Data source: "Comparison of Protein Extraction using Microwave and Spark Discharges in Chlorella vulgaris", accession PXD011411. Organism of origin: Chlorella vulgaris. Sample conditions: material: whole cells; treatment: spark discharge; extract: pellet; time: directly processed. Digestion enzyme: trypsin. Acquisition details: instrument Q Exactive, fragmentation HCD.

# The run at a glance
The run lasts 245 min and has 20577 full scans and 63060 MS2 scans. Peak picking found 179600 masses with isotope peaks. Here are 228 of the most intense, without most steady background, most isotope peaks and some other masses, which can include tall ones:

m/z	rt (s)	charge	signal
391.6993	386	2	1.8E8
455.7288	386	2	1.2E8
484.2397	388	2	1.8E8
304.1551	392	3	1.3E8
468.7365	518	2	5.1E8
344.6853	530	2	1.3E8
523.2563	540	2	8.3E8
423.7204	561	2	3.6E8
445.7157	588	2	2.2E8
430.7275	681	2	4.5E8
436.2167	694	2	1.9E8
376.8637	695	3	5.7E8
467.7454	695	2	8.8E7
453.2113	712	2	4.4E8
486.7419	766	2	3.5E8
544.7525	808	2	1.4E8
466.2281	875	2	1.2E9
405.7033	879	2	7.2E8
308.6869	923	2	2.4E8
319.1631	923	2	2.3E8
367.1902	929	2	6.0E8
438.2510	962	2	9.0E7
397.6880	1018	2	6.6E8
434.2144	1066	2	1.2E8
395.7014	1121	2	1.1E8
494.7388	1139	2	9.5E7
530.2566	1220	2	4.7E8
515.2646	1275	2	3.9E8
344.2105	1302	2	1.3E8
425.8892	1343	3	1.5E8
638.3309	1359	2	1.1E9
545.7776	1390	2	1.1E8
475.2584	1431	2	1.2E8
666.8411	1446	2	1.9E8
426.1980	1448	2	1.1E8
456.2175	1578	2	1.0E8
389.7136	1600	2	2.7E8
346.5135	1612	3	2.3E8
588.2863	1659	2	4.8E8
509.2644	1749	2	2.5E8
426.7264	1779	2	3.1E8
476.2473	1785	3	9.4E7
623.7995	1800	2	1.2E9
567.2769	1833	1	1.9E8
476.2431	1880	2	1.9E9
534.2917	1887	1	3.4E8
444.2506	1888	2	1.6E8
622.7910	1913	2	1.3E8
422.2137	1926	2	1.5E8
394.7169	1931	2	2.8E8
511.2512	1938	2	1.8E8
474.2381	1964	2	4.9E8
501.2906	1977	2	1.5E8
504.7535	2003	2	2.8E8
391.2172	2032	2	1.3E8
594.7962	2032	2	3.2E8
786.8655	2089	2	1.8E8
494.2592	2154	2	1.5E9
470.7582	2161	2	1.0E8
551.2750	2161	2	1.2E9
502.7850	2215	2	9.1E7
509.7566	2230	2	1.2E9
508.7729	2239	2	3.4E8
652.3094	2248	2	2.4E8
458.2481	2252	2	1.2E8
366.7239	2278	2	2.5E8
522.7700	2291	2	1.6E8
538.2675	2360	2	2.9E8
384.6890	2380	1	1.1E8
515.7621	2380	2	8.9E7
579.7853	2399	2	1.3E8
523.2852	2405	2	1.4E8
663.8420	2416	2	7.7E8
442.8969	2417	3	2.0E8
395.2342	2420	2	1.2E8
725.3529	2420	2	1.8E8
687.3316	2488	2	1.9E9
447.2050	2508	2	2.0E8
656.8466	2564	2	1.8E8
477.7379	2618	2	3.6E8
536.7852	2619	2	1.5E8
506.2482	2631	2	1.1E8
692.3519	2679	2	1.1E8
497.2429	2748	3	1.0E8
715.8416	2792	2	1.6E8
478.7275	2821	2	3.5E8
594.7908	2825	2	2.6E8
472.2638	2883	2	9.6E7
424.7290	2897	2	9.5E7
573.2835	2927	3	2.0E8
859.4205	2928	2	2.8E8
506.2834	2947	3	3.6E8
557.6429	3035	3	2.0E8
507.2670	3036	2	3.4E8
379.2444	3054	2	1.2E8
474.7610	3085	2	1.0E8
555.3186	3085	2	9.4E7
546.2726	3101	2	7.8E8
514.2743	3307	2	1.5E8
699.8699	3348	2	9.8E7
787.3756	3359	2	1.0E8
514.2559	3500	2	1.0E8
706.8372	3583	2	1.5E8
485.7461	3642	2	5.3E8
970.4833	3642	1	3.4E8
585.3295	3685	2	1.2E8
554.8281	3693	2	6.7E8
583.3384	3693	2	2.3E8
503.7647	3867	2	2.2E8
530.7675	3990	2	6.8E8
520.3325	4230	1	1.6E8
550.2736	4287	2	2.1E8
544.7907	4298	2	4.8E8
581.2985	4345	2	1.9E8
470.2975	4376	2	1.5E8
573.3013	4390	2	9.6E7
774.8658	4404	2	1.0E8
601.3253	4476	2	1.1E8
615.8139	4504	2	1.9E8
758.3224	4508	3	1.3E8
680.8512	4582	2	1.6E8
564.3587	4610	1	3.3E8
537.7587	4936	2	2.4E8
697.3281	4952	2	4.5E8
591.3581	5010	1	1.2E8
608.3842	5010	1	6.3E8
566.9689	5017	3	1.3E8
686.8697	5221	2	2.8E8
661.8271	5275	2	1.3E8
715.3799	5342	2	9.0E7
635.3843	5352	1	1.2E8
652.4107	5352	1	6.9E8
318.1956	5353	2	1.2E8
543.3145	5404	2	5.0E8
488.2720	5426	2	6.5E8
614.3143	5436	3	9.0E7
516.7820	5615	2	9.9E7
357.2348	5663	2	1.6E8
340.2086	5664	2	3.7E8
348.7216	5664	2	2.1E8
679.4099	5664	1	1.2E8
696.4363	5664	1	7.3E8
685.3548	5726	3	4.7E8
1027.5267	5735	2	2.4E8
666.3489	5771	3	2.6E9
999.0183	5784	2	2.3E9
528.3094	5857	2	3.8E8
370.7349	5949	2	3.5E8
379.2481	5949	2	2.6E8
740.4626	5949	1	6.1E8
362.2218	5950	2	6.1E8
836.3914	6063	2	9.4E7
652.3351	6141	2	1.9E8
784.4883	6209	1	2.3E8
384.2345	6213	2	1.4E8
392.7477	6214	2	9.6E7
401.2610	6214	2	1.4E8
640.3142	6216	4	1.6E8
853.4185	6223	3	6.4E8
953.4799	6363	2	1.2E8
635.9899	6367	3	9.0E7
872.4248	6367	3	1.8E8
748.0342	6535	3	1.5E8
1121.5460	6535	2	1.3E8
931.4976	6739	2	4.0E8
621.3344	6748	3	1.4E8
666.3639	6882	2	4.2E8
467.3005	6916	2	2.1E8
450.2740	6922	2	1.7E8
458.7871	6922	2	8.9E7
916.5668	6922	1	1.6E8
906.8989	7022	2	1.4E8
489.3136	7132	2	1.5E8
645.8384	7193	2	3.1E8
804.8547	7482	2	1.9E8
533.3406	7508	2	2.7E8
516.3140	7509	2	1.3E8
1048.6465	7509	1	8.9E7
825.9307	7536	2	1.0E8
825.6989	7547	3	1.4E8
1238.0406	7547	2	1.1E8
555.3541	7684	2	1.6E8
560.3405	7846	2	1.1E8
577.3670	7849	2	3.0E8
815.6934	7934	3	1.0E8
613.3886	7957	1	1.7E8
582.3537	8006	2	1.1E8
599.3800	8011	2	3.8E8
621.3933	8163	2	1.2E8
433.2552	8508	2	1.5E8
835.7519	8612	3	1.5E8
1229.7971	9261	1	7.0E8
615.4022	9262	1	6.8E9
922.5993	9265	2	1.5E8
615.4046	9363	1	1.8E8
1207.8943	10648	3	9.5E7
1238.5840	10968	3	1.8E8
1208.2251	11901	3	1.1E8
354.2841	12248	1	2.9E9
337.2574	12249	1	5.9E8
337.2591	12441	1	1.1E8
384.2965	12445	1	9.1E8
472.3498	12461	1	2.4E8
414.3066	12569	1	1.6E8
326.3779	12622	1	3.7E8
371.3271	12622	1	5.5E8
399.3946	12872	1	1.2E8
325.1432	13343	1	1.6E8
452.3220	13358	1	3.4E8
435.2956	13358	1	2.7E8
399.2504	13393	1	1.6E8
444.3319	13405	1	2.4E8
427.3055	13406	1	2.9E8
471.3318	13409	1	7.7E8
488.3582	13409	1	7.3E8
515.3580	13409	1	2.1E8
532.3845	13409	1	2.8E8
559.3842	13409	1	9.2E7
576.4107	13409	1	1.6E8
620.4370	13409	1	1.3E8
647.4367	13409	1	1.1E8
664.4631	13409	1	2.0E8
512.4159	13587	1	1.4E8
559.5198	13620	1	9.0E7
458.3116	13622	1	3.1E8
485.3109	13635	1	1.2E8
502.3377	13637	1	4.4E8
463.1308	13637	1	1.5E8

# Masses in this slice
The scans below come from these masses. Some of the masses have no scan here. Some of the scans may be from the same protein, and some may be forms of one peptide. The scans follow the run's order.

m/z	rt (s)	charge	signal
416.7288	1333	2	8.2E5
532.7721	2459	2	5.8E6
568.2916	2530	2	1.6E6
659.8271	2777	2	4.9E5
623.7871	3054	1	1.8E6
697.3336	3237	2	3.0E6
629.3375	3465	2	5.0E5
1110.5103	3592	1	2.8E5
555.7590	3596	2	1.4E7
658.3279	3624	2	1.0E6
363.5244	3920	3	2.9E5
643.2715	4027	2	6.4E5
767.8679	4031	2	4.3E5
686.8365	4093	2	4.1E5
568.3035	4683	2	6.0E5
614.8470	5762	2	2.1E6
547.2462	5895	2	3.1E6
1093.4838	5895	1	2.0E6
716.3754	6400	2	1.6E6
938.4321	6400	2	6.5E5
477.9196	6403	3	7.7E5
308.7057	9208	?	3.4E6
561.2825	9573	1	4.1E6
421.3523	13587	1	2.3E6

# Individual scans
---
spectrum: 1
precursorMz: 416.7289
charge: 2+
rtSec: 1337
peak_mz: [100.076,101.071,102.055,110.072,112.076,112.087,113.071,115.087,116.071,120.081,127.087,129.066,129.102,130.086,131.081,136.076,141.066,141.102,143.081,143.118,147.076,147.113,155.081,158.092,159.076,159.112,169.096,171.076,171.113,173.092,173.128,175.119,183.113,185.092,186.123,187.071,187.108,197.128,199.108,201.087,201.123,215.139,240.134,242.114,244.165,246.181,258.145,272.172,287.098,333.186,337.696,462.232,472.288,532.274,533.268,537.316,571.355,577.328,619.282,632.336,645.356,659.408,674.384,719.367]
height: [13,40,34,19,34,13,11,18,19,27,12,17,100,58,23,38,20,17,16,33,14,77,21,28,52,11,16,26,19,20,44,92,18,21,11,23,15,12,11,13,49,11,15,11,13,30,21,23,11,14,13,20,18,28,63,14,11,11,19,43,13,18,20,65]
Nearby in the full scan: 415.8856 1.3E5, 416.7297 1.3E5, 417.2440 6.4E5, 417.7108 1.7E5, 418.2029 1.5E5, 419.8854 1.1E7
Candidates, best first: {"ISVAEASR": "98%"}
Protein: LsmAD domain-containing protein (D9Q98_001820, A0A9D4TV95)
Fragment matches: 175.12 -> y1, 333.19 -> y3, 462.23 -> y4, 533.27 -> y5, 632.34 -> y6, 719.37 -> y7, 201.12 -> b2, 158.09 -> y1-NH3, 183.11 -> b2-H2O, 173.13 -> a2, 240.13 -> SVA-H2O internal, 258.15 -> SVA internal, 102.06 -> imm. E, 112.09 -> imm. R-NH3

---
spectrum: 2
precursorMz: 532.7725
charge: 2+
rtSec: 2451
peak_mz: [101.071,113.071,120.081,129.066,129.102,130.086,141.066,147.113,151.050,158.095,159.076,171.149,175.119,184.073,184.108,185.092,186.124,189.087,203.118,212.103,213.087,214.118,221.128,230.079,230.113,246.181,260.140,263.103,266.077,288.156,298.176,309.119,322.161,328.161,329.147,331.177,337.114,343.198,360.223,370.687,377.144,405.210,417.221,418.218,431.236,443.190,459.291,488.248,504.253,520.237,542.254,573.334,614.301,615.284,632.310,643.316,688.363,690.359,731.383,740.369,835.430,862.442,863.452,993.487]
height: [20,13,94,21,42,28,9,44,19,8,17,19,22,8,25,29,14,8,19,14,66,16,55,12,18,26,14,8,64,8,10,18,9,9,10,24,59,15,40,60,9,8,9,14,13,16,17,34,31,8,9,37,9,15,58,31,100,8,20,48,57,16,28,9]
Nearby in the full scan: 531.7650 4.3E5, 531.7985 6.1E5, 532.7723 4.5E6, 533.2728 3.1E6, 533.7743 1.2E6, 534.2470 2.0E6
Candidates, best first: {"AGTFDNVNVK": "99%"}
Protein: Rhodanese domain-containing protein (D9Q98_008993, A0A9D4TH21)
Fragment matches: 147.11 -> y1, 246.18 -> y2, 360.22 -> y3, 459.29 -> y4, 573.33 -> y5, 688.36 -> y6, 835.43 -> y7, 418.22 -> y7 2+, 129.07 -> b2, 230.11 -> b3, 129.10 -> y1-H2O, 130.09 -> y1-NH3, 343.20 -> y3-NH3, 488.25 -> y9-H2O 2+, 212.10 -> b3-H2O, 101.07 -> a2, 328.16 -> NVN internal, 329.15 -> DNV internal, 377.14 -> FDN internal, 443.19 -> DNVN internal, 120.08 -> imm. F

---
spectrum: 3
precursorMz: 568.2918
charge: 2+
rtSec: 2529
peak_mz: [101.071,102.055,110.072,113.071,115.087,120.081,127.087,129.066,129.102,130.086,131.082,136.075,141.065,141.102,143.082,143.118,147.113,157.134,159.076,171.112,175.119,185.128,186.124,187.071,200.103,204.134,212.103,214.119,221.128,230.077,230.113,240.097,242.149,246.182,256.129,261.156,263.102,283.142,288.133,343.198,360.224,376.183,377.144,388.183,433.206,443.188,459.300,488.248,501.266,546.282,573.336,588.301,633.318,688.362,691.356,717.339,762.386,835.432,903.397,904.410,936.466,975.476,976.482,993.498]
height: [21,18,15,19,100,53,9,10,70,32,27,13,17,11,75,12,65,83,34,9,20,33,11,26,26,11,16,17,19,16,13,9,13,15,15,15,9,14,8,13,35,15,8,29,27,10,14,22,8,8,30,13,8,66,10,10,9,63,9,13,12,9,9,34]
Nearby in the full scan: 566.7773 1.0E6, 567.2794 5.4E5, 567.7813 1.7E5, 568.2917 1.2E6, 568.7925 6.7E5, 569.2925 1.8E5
Relative to scan 2, this peptide measures about 71.04 Da heavier. Shared peaks include that scan's y1, y2, y3, y5, y6 and y7. Moved by the same mass: scan 2's b2 to 200.10 (b3 here).
Candidates, best first: {"AAGTFDNVNVK": "99%"}
Protein: Rhodanese domain-containing protein (D9Q98_008993, A0A9D4TH21)
Fragment matches: 147.11 -> y1, 246.18 -> y2, 360.22 -> y3, 573.34 -> y5, 688.36 -> y6, 835.43 -> y7, 993.50 -> y9, 143.08 -> b2, 200.10 -> b3, 129.10 -> y1-H2O, 130.09 -> y1-NH3, 343.20 -> y3-NH3, 976.48 -> y9-NH3, 488.25 -> y9-H2O 2+, 283.14 -> b4-H2O, 115.09 -> a2, 101.07 -> AG-CO internal, 129.07 -> AG internal, 131.08 -> GT-CO internal, 141.07 -> GT-H2O internal, 159.08 -> GT internal, 186.12 -> NV-CO internal, 212.10 -> AGT-H2O internal, 214.12 -> NV internal, 230.08 -> DN internal, 230.11 -> AGT internal, 263.10 -> FD internal, 377.14 -> FDN internal, 443.19 -> DNVN internal, 120.08 -> imm. F

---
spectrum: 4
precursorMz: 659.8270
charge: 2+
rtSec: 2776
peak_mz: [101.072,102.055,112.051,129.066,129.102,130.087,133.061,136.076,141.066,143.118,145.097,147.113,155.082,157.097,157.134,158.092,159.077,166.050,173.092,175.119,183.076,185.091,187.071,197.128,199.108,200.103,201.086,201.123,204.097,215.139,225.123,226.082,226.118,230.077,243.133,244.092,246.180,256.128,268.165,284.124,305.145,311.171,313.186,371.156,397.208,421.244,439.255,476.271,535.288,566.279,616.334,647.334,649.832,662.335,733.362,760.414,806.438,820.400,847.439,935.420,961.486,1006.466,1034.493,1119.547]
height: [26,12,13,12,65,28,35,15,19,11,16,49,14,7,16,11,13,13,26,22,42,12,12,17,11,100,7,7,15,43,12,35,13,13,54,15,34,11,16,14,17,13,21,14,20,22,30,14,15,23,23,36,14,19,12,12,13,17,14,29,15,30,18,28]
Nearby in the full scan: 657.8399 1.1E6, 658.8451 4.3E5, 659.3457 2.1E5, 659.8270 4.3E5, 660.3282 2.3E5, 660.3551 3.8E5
Candidates, best first: {"AQLADSAGELSEK": "99%"}
Protein: Uncharacterized protein (D9Q98_008034, A0A9D4THZ1)
Fragment matches: 147.11 -> y1, 476.27 -> y4, 662.34 -> y6, 733.36 -> y7, 820.40 -> y8, 935.42 -> y9, 1006.47 -> y10, 1119.55 -> y11, 200.10 -> b2, 313.19 -> b3, 129.10 -> y1-H2O, 130.09 -> y1-NH3, 183.08 -> b2-NH3, 101.07 -> imm. Q, 102.06 -> imm. E

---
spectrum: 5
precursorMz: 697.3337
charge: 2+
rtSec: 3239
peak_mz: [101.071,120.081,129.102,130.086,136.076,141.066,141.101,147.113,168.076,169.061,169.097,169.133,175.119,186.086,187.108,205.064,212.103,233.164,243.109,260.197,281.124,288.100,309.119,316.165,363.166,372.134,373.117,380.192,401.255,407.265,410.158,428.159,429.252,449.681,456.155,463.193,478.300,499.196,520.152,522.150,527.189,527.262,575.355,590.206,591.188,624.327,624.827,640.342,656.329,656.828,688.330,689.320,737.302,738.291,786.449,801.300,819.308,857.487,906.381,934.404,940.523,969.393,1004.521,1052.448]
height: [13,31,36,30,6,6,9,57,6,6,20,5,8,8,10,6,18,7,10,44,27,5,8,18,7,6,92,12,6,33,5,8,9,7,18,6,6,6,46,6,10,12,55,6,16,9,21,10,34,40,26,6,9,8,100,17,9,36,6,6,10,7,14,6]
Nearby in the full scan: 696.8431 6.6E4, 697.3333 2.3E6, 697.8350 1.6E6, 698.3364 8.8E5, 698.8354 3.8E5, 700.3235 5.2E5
Candidates, best first: {"QGGM[Oxidation]M[Oxidation]APNPAFLK": "99%"}
Protein: Rhodanese domain-containing protein (D9Q98_008993, A0A9D4TH21)
Fragment matches: 147.11 -> y1, 260.20 -> y2, 407.27 -> y3, 478.30 -> y4, 575.36 -> y5, 786.45 -> y7, 857.49 -> y8, 429.25 -> y8 2+, 1004.52 -> y9, 186.09 -> b2, 243.11 -> b3, 819.31 -> b8, 129.10 -> y1-H2O, 130.09 -> y1-NH3, 940.52 -> y9-CH4SO, 168.08 -> b2-H2O, 169.06 -> b2-NH3, 372.13 -> b4-H2O, 373.12 -> b4-NH3, 520.15 -> b5-NH3, 590.21 -> b6-H2O, 591.19 -> b6-NH3, 801.30 -> b8-H2O, 969.39 -> b10-H2O, 101.07 -> a1, 688.33 -> parent-H2O 2+, 141.10 -> AP-CO internal, 169.10 -> AP internal, 205.06 -> GM[Oxidation] internal, 212.10 -> PN internal, 316.17 -> PAF internal, 380.19 -> APNP internal, 527.26 -> PNPAF internal, 640.34 -> PNPAFL internal, 120.08 -> imm. F

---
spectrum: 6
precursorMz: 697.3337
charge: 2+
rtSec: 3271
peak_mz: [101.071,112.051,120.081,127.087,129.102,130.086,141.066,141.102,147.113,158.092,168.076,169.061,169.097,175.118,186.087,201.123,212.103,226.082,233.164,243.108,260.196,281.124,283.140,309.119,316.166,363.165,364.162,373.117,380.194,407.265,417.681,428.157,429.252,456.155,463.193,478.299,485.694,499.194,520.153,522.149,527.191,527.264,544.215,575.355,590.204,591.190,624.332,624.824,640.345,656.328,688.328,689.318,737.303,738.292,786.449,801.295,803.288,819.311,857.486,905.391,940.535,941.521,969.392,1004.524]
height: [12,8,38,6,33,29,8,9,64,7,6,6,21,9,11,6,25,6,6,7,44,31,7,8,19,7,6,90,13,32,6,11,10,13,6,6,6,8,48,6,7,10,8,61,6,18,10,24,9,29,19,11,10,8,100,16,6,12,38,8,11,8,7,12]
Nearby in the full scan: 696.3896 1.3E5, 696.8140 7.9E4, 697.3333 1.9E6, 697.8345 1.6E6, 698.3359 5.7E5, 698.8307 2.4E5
The same precursor as scan 5. Shared peaks include scan 5's y2, y3, y4, y5, y7, y8, y8 2+ and y9.
Candidates, best first: {"QGGM[Oxidation]M[Oxidation]APNPAFLK": "99%"}
Protein: Rhodanese domain-containing protein (D9Q98_008993, A0A9D4TH21)
Fragment matches: 147.11 -> y1, 260.20 -> y2, 407.27 -> y3, 478.30 -> y4, 575.36 -> y5, 786.45 -> y7, 857.49 -> y8, 429.25 -> y8 2+, 1004.52 -> y9, 186.09 -> b2, 243.11 -> b3, 819.31 -> b8, 129.10 -> y1-H2O, 130.09 -> y1-NH3, 168.08 -> b2-H2O, 169.06 -> b2-NH3, 226.08 -> b3-NH3, 373.12 -> b4-NH3, 520.15 -> b5-NH3, 544.22 -> b6-CH4SO, 590.20 -> b6-H2O, 591.19 -> b6-NH3, 801.30 -> b8-H2O, 969.39 -> b10-H2O, 101.07 -> a1, 158.09 -> a2, 688.33 -> parent-H2O 2+, 141.10 -> AP-CO internal, 169.10 -> AP internal, 212.10 -> PN internal, 283.14 -> APN internal, 316.17 -> PAF internal, 380.19 -> APNP internal, 527.26 -> PNPAF internal, 640.35 -> PNPAFL internal, 120.08 -> imm. F

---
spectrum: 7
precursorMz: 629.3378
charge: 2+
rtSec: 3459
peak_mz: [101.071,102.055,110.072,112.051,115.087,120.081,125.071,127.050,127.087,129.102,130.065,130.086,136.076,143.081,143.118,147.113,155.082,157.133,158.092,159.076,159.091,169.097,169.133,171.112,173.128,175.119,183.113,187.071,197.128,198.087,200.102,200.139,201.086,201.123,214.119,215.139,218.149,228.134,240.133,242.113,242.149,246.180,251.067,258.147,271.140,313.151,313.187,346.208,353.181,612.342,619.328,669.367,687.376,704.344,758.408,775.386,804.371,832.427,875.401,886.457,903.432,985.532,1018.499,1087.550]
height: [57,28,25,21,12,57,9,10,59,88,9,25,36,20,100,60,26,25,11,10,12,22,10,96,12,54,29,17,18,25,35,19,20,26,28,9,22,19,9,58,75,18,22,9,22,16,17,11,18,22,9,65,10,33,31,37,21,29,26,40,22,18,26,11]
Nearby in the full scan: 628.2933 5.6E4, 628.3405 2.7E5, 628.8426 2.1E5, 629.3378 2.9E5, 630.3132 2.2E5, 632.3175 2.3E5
Candidates, best first: {"AVALQAAEEEVK": "95%"}
Protein: Uncharacterized protein (D9Q98_008034, A0A9D4THZ1)
Fragment matches: 147.11 -> y1, 246.18 -> y2, 704.34 -> y6, 775.39 -> y7, 903.43 -> y8, 1087.55 -> y10, 171.11 -> b2, 242.15 -> b3, 129.10 -> y1-H2O, 130.09 -> y1-NH3, 143.12 -> a2, 271.14 -> QAA internal, 313.19 -> ALQ internal, 101.07 -> imm. Q, 102.06 -> imm. E

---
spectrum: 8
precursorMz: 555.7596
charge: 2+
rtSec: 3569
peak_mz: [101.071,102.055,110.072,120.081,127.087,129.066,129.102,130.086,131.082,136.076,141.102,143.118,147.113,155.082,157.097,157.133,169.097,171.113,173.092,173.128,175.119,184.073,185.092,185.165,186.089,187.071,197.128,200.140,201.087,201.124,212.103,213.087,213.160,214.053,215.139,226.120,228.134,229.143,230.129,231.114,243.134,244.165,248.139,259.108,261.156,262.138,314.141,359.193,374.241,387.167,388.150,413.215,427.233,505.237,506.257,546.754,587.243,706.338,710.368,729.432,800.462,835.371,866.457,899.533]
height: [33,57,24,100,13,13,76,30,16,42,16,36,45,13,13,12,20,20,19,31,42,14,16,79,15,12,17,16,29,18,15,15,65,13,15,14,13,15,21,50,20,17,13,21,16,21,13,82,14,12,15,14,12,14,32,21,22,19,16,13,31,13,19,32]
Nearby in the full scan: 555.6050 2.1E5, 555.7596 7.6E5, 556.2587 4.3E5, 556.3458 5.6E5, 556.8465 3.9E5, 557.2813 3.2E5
Candidates, best first: {"QFEAEFPDK": "99%"}
Protein: Rhodanese domain-containing protein (D9Q98_008993, A0A9D4TH21)
Fragment matches: 147.11 -> y1, 262.14 -> y2, 359.19 -> y3, 506.26 -> y4, 706.34 -> y6, 835.37 -> y7, 129.10 -> y1-H2O, 130.09 -> y1-NH3, 259.11 -> b2-NH3, 387.17 -> b3-H2O, 388.15 -> b3-NH3, 587.24 -> b5-H2O, 101.07 -> a1, 248.14 -> a2, 546.75 -> parent-H2O 2+, 102.06 -> imm. E, 120.08 -> imm. F

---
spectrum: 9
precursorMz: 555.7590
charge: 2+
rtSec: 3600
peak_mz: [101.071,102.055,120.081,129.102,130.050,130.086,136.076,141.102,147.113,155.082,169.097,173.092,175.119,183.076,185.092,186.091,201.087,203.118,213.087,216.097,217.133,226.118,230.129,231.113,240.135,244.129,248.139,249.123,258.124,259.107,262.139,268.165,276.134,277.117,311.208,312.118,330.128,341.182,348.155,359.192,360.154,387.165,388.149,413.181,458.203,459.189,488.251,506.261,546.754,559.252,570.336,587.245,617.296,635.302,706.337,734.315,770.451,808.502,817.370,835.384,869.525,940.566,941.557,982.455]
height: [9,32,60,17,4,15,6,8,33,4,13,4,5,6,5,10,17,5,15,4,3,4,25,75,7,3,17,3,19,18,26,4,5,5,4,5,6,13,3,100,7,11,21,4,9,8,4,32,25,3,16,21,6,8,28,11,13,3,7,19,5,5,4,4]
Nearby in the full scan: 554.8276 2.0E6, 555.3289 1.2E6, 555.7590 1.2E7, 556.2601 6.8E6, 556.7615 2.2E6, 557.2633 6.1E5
Same precursor as scan 8. Recurring here: that scan's y1, y2, y3, y4, y6 and y7.
Candidates, best first: {"QFEAEFPDK": "99%"}
Protein: Rhodanese domain-containing protein (D9Q98_008993, A0A9D4TH21)
Fragment matches: 147.11 -> y1, 262.14 -> y2, 359.19 -> y3, 506.26 -> y4, 635.30 -> y5, 706.34 -> y6, 835.38 -> y7, 982.46 -> y8, 276.13 -> b2, 129.10 -> y1-H2O, 130.09 -> y1-NH3, 244.13 -> y2-H2O, 341.18 -> y3-H2O, 488.25 -> y4-H2O, 617.30 -> y5-H2O, 817.37 -> y7-H2O, 258.12 -> b2-H2O, 259.11 -> b2-NH3, 387.17 -> b3-H2O, 388.15 -> b3-NH3, 458.20 -> b4-H2O, 459.19 -> b4-NH3, 587.25 -> b5-H2O, 734.32 -> b6-H2O, 101.07 -> a1, 248.14 -> a2, 546.75 -> parent-H2O 2+, 173.09 -> EA-CO internal, 183.08 -> EA-H2O internal, 185.09 -> PD-CO internal, 201.09 -> EA internal, 213.09 -> PD internal, 249.12 -> FE-CO internal, 277.12 -> FE internal, 312.12 -> EAE-H2O internal, 330.13 -> EAE internal, 348.16 -> FEA internal, 360.15 -> FPD internal, 102.06 -> imm. E, 120.08 -> imm. F
Probable co-eluting peptide: APAVSLPGAVAR, charge 2, m/z 554.83; its peaks: 169.10 -> b2, 175.12 -> y1, 240.14 -> b3, 570.34 -> y6, 770.45 -> y8, 869.53 -> y9

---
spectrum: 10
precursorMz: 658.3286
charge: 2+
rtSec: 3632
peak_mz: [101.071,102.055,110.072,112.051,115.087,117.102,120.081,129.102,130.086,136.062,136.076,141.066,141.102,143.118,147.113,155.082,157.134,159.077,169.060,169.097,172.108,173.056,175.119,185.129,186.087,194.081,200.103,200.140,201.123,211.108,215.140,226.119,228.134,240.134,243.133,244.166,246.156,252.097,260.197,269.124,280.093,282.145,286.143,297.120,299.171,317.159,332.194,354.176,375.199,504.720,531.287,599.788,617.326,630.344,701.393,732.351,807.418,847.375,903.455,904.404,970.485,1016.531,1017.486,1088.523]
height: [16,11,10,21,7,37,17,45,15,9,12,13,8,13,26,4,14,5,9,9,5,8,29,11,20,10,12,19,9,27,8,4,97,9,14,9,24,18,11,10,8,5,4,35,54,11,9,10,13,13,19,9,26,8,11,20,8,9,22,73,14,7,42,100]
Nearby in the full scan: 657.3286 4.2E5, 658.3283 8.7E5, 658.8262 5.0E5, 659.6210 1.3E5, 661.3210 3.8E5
Candidates, best first: {"VQALGDDLEEAR": "99%"}
Protein: Uncharacterized protein (D9Q98_008034, A0A9D4THZ1)
Fragment matches: 175.12 -> y1, 246.16 -> y2, 375.20 -> y3, 617.33 -> y5, 732.35 -> y6, 847.38 -> y7, 904.40 -> y8, 1017.49 -> y9, 1088.52 -> y10, 228.13 -> b2, 299.17 -> b3, 599.79 -> y11-H2O 2+, 211.11 -> b2-NH3, 282.15 -> b3-NH3, 200.14 -> a2, 157.13 -> AL-CO internal, 172.11 -> QA-CO internal, 173.06 -> GD internal, 185.13 -> AL internal, 200.10 -> QA internal, 215.14 -> LE-CO internal, 243.13 -> LE internal, 101.07 -> imm. Q, 102.06 -> imm. E

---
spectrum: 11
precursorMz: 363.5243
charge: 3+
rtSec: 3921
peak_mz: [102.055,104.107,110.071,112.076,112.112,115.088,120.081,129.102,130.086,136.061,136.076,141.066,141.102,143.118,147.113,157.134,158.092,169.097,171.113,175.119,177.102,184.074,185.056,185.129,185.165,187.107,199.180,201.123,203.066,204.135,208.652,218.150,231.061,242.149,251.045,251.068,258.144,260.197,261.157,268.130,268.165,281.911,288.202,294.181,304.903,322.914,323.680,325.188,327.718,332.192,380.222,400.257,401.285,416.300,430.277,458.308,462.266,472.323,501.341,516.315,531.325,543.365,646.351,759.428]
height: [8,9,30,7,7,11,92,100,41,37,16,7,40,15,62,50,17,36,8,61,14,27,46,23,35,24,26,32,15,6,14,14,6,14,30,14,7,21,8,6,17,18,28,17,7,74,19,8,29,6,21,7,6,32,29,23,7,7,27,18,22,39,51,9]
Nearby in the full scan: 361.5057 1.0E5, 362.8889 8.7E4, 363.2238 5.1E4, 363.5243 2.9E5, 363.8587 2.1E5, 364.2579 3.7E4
Candidates, best first: {"DDVIDDLRK": "99%"}
Protein: BRO1 domain-containing protein (D9Q98_006321, A0A9D4TK00)
Fragment matches: 147.11 -> y1, 416.30 -> y3, 208.65 -> y3 2+, 531.33 -> y4, 646.35 -> y5, 323.68 -> y5 2+, 759.43 -> y6, 380.22 -> y6 2+, 231.06 -> b2, 129.10 -> y1-H2O, 130.09 -> y1-NH3, 203.07 -> a2

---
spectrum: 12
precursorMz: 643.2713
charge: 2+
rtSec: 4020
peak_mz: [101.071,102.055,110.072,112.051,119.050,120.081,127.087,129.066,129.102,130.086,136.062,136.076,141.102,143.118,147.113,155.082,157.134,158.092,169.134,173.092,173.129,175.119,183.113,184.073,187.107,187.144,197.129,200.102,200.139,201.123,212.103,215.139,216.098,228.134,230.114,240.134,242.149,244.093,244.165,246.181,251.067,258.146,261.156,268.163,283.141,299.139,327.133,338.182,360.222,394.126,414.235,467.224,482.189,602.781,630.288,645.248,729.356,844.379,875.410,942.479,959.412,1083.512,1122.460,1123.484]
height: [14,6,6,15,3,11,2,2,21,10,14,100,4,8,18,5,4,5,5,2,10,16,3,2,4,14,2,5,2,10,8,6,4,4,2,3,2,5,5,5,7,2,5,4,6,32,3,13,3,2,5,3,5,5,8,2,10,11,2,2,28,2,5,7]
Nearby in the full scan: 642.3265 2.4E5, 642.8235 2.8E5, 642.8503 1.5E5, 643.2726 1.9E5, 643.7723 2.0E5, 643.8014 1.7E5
Candidates, best first: {"YYDDVYEYR": "99%"}
Protein: Cyclin-dependent kinases regulatory subunit (D9Q98_006225, A0A9D4Z129)
Fragment matches: 175.12 -> y1, 338.18 -> y2, 467.22 -> y3, 630.29 -> y4, 729.36 -> y5, 844.38 -> y6, 959.41 -> y7, 327.13 -> b2, 158.09 -> y1-NH3, 299.14 -> a2, 394.13 -> YDD internal, 102.06 -> imm. E, 136.08 -> imm. Y

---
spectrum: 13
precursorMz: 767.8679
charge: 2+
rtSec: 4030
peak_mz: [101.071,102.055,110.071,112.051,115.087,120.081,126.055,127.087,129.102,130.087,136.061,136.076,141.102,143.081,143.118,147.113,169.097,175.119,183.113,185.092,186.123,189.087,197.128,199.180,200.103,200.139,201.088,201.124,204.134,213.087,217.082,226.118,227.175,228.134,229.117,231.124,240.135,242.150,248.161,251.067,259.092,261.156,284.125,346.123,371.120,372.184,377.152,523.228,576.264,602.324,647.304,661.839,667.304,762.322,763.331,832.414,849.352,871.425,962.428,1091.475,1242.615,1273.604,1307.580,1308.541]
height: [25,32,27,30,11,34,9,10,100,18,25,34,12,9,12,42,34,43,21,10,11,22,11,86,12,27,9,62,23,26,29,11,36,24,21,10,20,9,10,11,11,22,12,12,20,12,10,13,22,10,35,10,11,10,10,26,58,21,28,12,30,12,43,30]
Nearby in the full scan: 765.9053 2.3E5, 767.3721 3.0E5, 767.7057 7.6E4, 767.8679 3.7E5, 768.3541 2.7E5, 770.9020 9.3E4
Candidates, best first: {"LLSEELSDAGEENK with an M+1 precursor": "99%"}
Protein: Uncharacterized protein (D9Q98_008034, A0A9D4THZ1)
Fragment matches: 147.11 -> y1, 261.16 -> y2, 576.26 -> y5, 647.30 -> y6, 762.32 -> y7, 849.35 -> y8, 962.43 -> y9, 1091.48 -> y10, 1307.58 -> y12, 227.18 -> b2, 1273.60 -> b12, 129.10 -> y1-H2O, 130.09 -> y1-NH3, 372.18 -> y3-H2O, 199.18 -> a2, 346.12 -> SEE internal, 102.06 -> imm. E, 763.33 -> y7 iso1

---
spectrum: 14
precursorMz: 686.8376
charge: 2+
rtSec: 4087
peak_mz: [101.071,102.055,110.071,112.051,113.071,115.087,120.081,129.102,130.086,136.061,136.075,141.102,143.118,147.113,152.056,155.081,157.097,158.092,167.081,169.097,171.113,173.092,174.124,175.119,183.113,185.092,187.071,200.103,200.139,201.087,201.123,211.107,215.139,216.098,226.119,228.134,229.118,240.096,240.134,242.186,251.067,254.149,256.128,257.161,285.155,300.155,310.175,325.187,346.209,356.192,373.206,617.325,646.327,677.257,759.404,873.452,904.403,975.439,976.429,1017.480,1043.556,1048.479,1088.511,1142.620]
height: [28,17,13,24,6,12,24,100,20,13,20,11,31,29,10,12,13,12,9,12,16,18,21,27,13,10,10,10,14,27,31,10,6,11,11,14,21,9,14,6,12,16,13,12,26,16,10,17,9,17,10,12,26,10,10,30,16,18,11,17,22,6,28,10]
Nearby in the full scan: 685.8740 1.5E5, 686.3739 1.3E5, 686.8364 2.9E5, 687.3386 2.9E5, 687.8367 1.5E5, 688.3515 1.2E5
Compared with scan 10, the neutral mass is about 57.02 Da heavier. Recurring here: that scan's y1, y5, y8, y9 and y10. Moved by the same mass: that scan's b2 to 285.16, b3 to 356.19.
Candidates, best first: {"[Carbamidomethyl]-VQALGDDLEEAR": "90%"}
Protein: Uncharacterized protein (D9Q98_008034, A0A9D4THZ1)
Fragment matches: 175.12 -> y1, 617.33 -> y5, 904.40 -> y8, 1017.48 -> y9, 1088.51 -> y10, 157.10 -> b1, 285.16 -> b2, 356.19 -> b3, 158.09 -> y1-NH3, 129.10 -> a1, 257.16 -> a2, 101.07 -> imm. Q, 102.06 -> imm. E

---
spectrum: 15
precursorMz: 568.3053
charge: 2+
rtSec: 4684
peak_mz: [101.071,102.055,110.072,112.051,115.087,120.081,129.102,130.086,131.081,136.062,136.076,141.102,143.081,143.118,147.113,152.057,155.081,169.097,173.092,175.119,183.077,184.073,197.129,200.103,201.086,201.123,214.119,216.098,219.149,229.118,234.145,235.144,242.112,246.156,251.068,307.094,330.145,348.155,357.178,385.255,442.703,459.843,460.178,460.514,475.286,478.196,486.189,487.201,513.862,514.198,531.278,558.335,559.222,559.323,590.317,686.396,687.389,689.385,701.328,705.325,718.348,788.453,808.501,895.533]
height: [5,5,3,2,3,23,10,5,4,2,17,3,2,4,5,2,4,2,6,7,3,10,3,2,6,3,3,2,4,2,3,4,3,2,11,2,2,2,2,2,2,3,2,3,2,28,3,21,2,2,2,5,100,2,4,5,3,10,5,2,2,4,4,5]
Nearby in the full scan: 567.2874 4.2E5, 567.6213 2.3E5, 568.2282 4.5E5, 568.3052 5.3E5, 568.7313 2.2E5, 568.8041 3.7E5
Candidates, best first: {"EAFVVDLQSK": "99%"}
Protein: Uncharacterized protein (D9Q98_008034, A0A9D4THZ1)
Fragment matches: 147.11 -> y1, 234.15 -> y2, 475.29 -> y4, 590.32 -> y5, 689.39 -> y6, 788.45 -> y7, 201.09 -> b2, 348.16 -> b3, 129.10 -> y1-H2O, 130.09 -> y1-NH3, 183.08 -> b2-H2O, 330.15 -> b3-H2O, 102.06 -> a1, 173.09 -> a2, 101.07 -> imm. Q, 120.08 -> imm. F

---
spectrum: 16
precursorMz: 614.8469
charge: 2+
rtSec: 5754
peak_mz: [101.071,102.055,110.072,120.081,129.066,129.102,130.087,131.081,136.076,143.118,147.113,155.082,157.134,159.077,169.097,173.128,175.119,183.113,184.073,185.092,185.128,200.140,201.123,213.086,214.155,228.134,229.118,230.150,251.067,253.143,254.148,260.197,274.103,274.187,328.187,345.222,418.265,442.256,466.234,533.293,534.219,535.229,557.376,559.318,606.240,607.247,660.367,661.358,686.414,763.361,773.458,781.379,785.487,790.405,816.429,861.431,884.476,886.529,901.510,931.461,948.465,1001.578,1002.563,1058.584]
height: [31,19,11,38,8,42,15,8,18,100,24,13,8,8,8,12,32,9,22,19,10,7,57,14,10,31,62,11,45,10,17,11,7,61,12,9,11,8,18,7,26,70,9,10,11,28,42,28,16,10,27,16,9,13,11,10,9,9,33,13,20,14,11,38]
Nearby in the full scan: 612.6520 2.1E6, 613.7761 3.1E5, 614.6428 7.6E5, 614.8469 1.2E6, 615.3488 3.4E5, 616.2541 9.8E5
Candidates, best first: {"DLVQITAVDVR": "99%"}
Protein: LsmAD domain-containing protein (D9Q98_001820, A0A9D4TV95)
Fragment matches: 175.12 -> y1, 274.19 -> y2, 559.32 -> y5, 660.37 -> y6, 773.46 -> y7, 901.51 -> y8, 229.12 -> b2, 328.19 -> b3, 884.48 -> y8-NH3, 442.26 -> y8-H2O 2+, 201.12 -> a2, 101.07 -> imm. Q

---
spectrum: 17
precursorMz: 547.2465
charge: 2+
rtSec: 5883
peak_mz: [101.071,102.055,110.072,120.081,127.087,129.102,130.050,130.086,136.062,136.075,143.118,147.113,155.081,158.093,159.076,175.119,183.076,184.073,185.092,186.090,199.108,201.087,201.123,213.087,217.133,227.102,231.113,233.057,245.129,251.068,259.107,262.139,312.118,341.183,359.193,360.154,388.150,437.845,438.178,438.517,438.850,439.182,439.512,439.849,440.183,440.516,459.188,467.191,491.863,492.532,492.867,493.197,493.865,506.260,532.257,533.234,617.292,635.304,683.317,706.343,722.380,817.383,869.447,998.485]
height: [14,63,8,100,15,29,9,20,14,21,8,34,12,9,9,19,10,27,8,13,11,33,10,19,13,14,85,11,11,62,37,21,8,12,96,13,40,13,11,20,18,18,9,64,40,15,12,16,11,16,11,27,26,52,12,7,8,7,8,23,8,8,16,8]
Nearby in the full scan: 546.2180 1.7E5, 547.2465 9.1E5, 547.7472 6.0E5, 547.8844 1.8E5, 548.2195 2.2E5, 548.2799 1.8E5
Compared with scan 9, this peptide measures about 17.03 Da lighter. The peaks in common include scan 9's y1, y2, y3, y4, y5 and y6. Shifted by that mass: that scan's b2 to 259.11.
Candidates, best first: {"[Gln->pyro-Glu]-QFEAEFPDK": "99%"}
Protein: Rhodanese domain-containing protein (D9Q98_008993, A0A9D4TH21)
Fragment matches: 147.11 -> y1, 262.14 -> y2, 359.19 -> y3, 506.26 -> y4, 635.30 -> y5, 706.34 -> y6, 259.11 -> b2, 388.15 -> b3, 459.19 -> b4, 129.10 -> y1-H2O, 130.09 -> y1-NH3, 341.18 -> y3-H2O, 617.29 -> y5-H2O, 231.11 -> a2, 360.15 -> a3, 101.07 -> imm. Q, 102.06 -> imm. E, 120.08 -> imm. F

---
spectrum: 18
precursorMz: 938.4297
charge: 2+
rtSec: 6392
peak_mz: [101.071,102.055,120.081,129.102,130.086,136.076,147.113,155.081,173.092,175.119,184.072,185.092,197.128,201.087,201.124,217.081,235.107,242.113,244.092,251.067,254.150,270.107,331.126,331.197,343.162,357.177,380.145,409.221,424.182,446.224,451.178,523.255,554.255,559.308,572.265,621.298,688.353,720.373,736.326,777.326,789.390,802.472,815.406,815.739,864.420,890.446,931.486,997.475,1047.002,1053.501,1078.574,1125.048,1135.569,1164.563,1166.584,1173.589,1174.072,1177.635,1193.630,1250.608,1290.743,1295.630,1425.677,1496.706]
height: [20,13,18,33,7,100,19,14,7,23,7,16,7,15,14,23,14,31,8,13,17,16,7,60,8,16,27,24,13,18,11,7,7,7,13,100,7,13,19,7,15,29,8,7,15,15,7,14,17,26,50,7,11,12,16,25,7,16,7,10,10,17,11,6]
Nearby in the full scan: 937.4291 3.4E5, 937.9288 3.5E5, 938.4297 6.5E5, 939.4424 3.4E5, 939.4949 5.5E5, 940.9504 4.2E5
Candidates, best first: {"TDYAEELYTTELDPSK with an M+1 precursor": "99%"}
Protein: LsmAD domain-containing protein (D9Q98_001820, A0A9D4TV95)
Fragment matches: 147.11 -> y1, 331.20 -> y3, 446.22 -> y4, 559.31 -> y5, 688.35 -> y6, 789.39 -> y7, 890.45 -> y8, 1053.50 -> y9, 1166.58 -> y10, 1295.63 -> y11, 217.08 -> b2, 380.15 -> b3, 451.18 -> b4, 129.10 -> y1-H2O, 130.09 -> y1-NH3, 102.06 -> imm. E, 136.08 -> imm. Y

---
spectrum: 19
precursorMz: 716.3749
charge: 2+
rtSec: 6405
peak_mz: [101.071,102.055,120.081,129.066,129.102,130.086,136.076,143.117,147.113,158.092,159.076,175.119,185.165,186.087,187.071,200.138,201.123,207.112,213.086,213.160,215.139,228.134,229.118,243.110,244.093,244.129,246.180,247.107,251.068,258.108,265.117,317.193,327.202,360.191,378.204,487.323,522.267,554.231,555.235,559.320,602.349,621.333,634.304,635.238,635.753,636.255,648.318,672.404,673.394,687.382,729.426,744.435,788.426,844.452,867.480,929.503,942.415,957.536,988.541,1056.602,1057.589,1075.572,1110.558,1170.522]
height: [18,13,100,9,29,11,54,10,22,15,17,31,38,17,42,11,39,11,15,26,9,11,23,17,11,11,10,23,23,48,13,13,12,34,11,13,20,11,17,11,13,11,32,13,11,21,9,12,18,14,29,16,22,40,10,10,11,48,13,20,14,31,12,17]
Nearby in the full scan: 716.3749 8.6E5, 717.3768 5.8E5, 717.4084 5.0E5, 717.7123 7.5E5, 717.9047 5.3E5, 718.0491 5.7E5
Candidates, best first: {"DAAVSSLTAALDAAR": "99%"}
Protein: Uncharacterized protein (D9Q98_008034, A0A9D4THZ1)
Fragment matches: 175.12 -> y1, 317.19 -> y3, 687.38 -> y7, 788.43 -> y8, 988.54 -> y10, 1075.57 -> y11, 187.07 -> b2, 258.11 -> b3, 158.09 -> y1-NH3, 159.08 -> a2

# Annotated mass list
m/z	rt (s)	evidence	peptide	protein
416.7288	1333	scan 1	ISVAEASR	LsmAD domain-containing protein (A0A9D4TV95)
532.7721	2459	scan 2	AGTFDNVNVK	Rhodanese domain-containing protein (A0A9D4TH21)
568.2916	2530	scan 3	AAGTFDNVNVK	Rhodanese domain-containing protein (A0A9D4TH21)
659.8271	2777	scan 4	AQLADSAGELSEK	Uncharacterized protein (A0A9D4THZ1)
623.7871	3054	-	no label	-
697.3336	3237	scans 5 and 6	QGGM[Oxidation]M[Oxidation]APNPAFLK	Rhodanese domain-containing protein (A0A9D4TH21)
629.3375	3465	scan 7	AVALQAAEEEVK	Uncharacterized protein (A0A9D4THZ1)
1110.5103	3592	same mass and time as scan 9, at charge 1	QFEAEFPDK	Rhodanese domain-containing protein (A0A9D4TH21)
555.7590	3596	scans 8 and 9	QFEAEFPDK	Rhodanese domain-containing protein (A0A9D4TH21)
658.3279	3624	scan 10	VQALGDDLEEAR	Uncharacterized protein (A0A9D4THZ1)
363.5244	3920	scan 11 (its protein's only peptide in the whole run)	DDVIDDLRK	BRO1 domain-containing protein (A0A9D4TK00) (rests on one peptide)
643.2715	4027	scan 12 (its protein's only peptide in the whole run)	YYDDVYEYR	Cyclin-dependent kinases regulatory subunit (A0A9D4Z129) (rests on one peptide)
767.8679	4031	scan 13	LLSEELSDAGEENK with an M+1 precursor	Uncharacterized protein (A0A9D4THZ1)
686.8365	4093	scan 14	[Carbamidomethyl]-VQALGDDLEEAR	Uncharacterized protein (A0A9D4THZ1)
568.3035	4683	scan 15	EAFVVDLQSK	Uncharacterized protein (A0A9D4THZ1)
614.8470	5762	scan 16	DLVQITAVDVR	LsmAD domain-containing protein (A0A9D4TV95)
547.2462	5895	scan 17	[Gln->pyro-Glu]-QFEAEFPDK	Rhodanese domain-containing protein (A0A9D4TH21)
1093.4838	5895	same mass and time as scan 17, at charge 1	[Gln->pyro-Glu]-QFEAEFPDK	Rhodanese domain-containing protein (A0A9D4TH21)
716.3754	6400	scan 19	DAAVSSLTAALDAAR	Uncharacterized protein (A0A9D4THZ1)
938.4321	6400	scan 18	TDYAEELYTTELDPSK with an M+1 precursor	LsmAD domain-containing protein (A0A9D4TV95)
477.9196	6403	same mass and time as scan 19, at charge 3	DAAVSSLTAALDAAR	Uncharacterized protein (A0A9D4THZ1)
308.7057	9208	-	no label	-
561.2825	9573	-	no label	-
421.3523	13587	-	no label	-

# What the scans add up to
- Scans 1, 16 and 18: 3 peptides of LsmAD domain-containing protein (D9Q98_001820, A0A9D4TV95). These scans cover residues 120-130, 209-224 and 227-234 of its 835 residues.
- Scans 2, 3, 5, 6, 8, 9 and 17: 4 peptides of Rhodanese domain-containing protein (D9Q98_008993, A0A9D4TH21). These scans cover residues 59-69 and 107-128 of its 176 residues.
- Scans 4, 7, 10, 13, 14, 15 and 19: 6 peptides of Uncharacterized protein (D9Q98_008034, A0A9D4THZ1). These scans cover residues 77-91, 218-230, 337-348, 358-367, 384-397 and 732-743 of its 862 residues.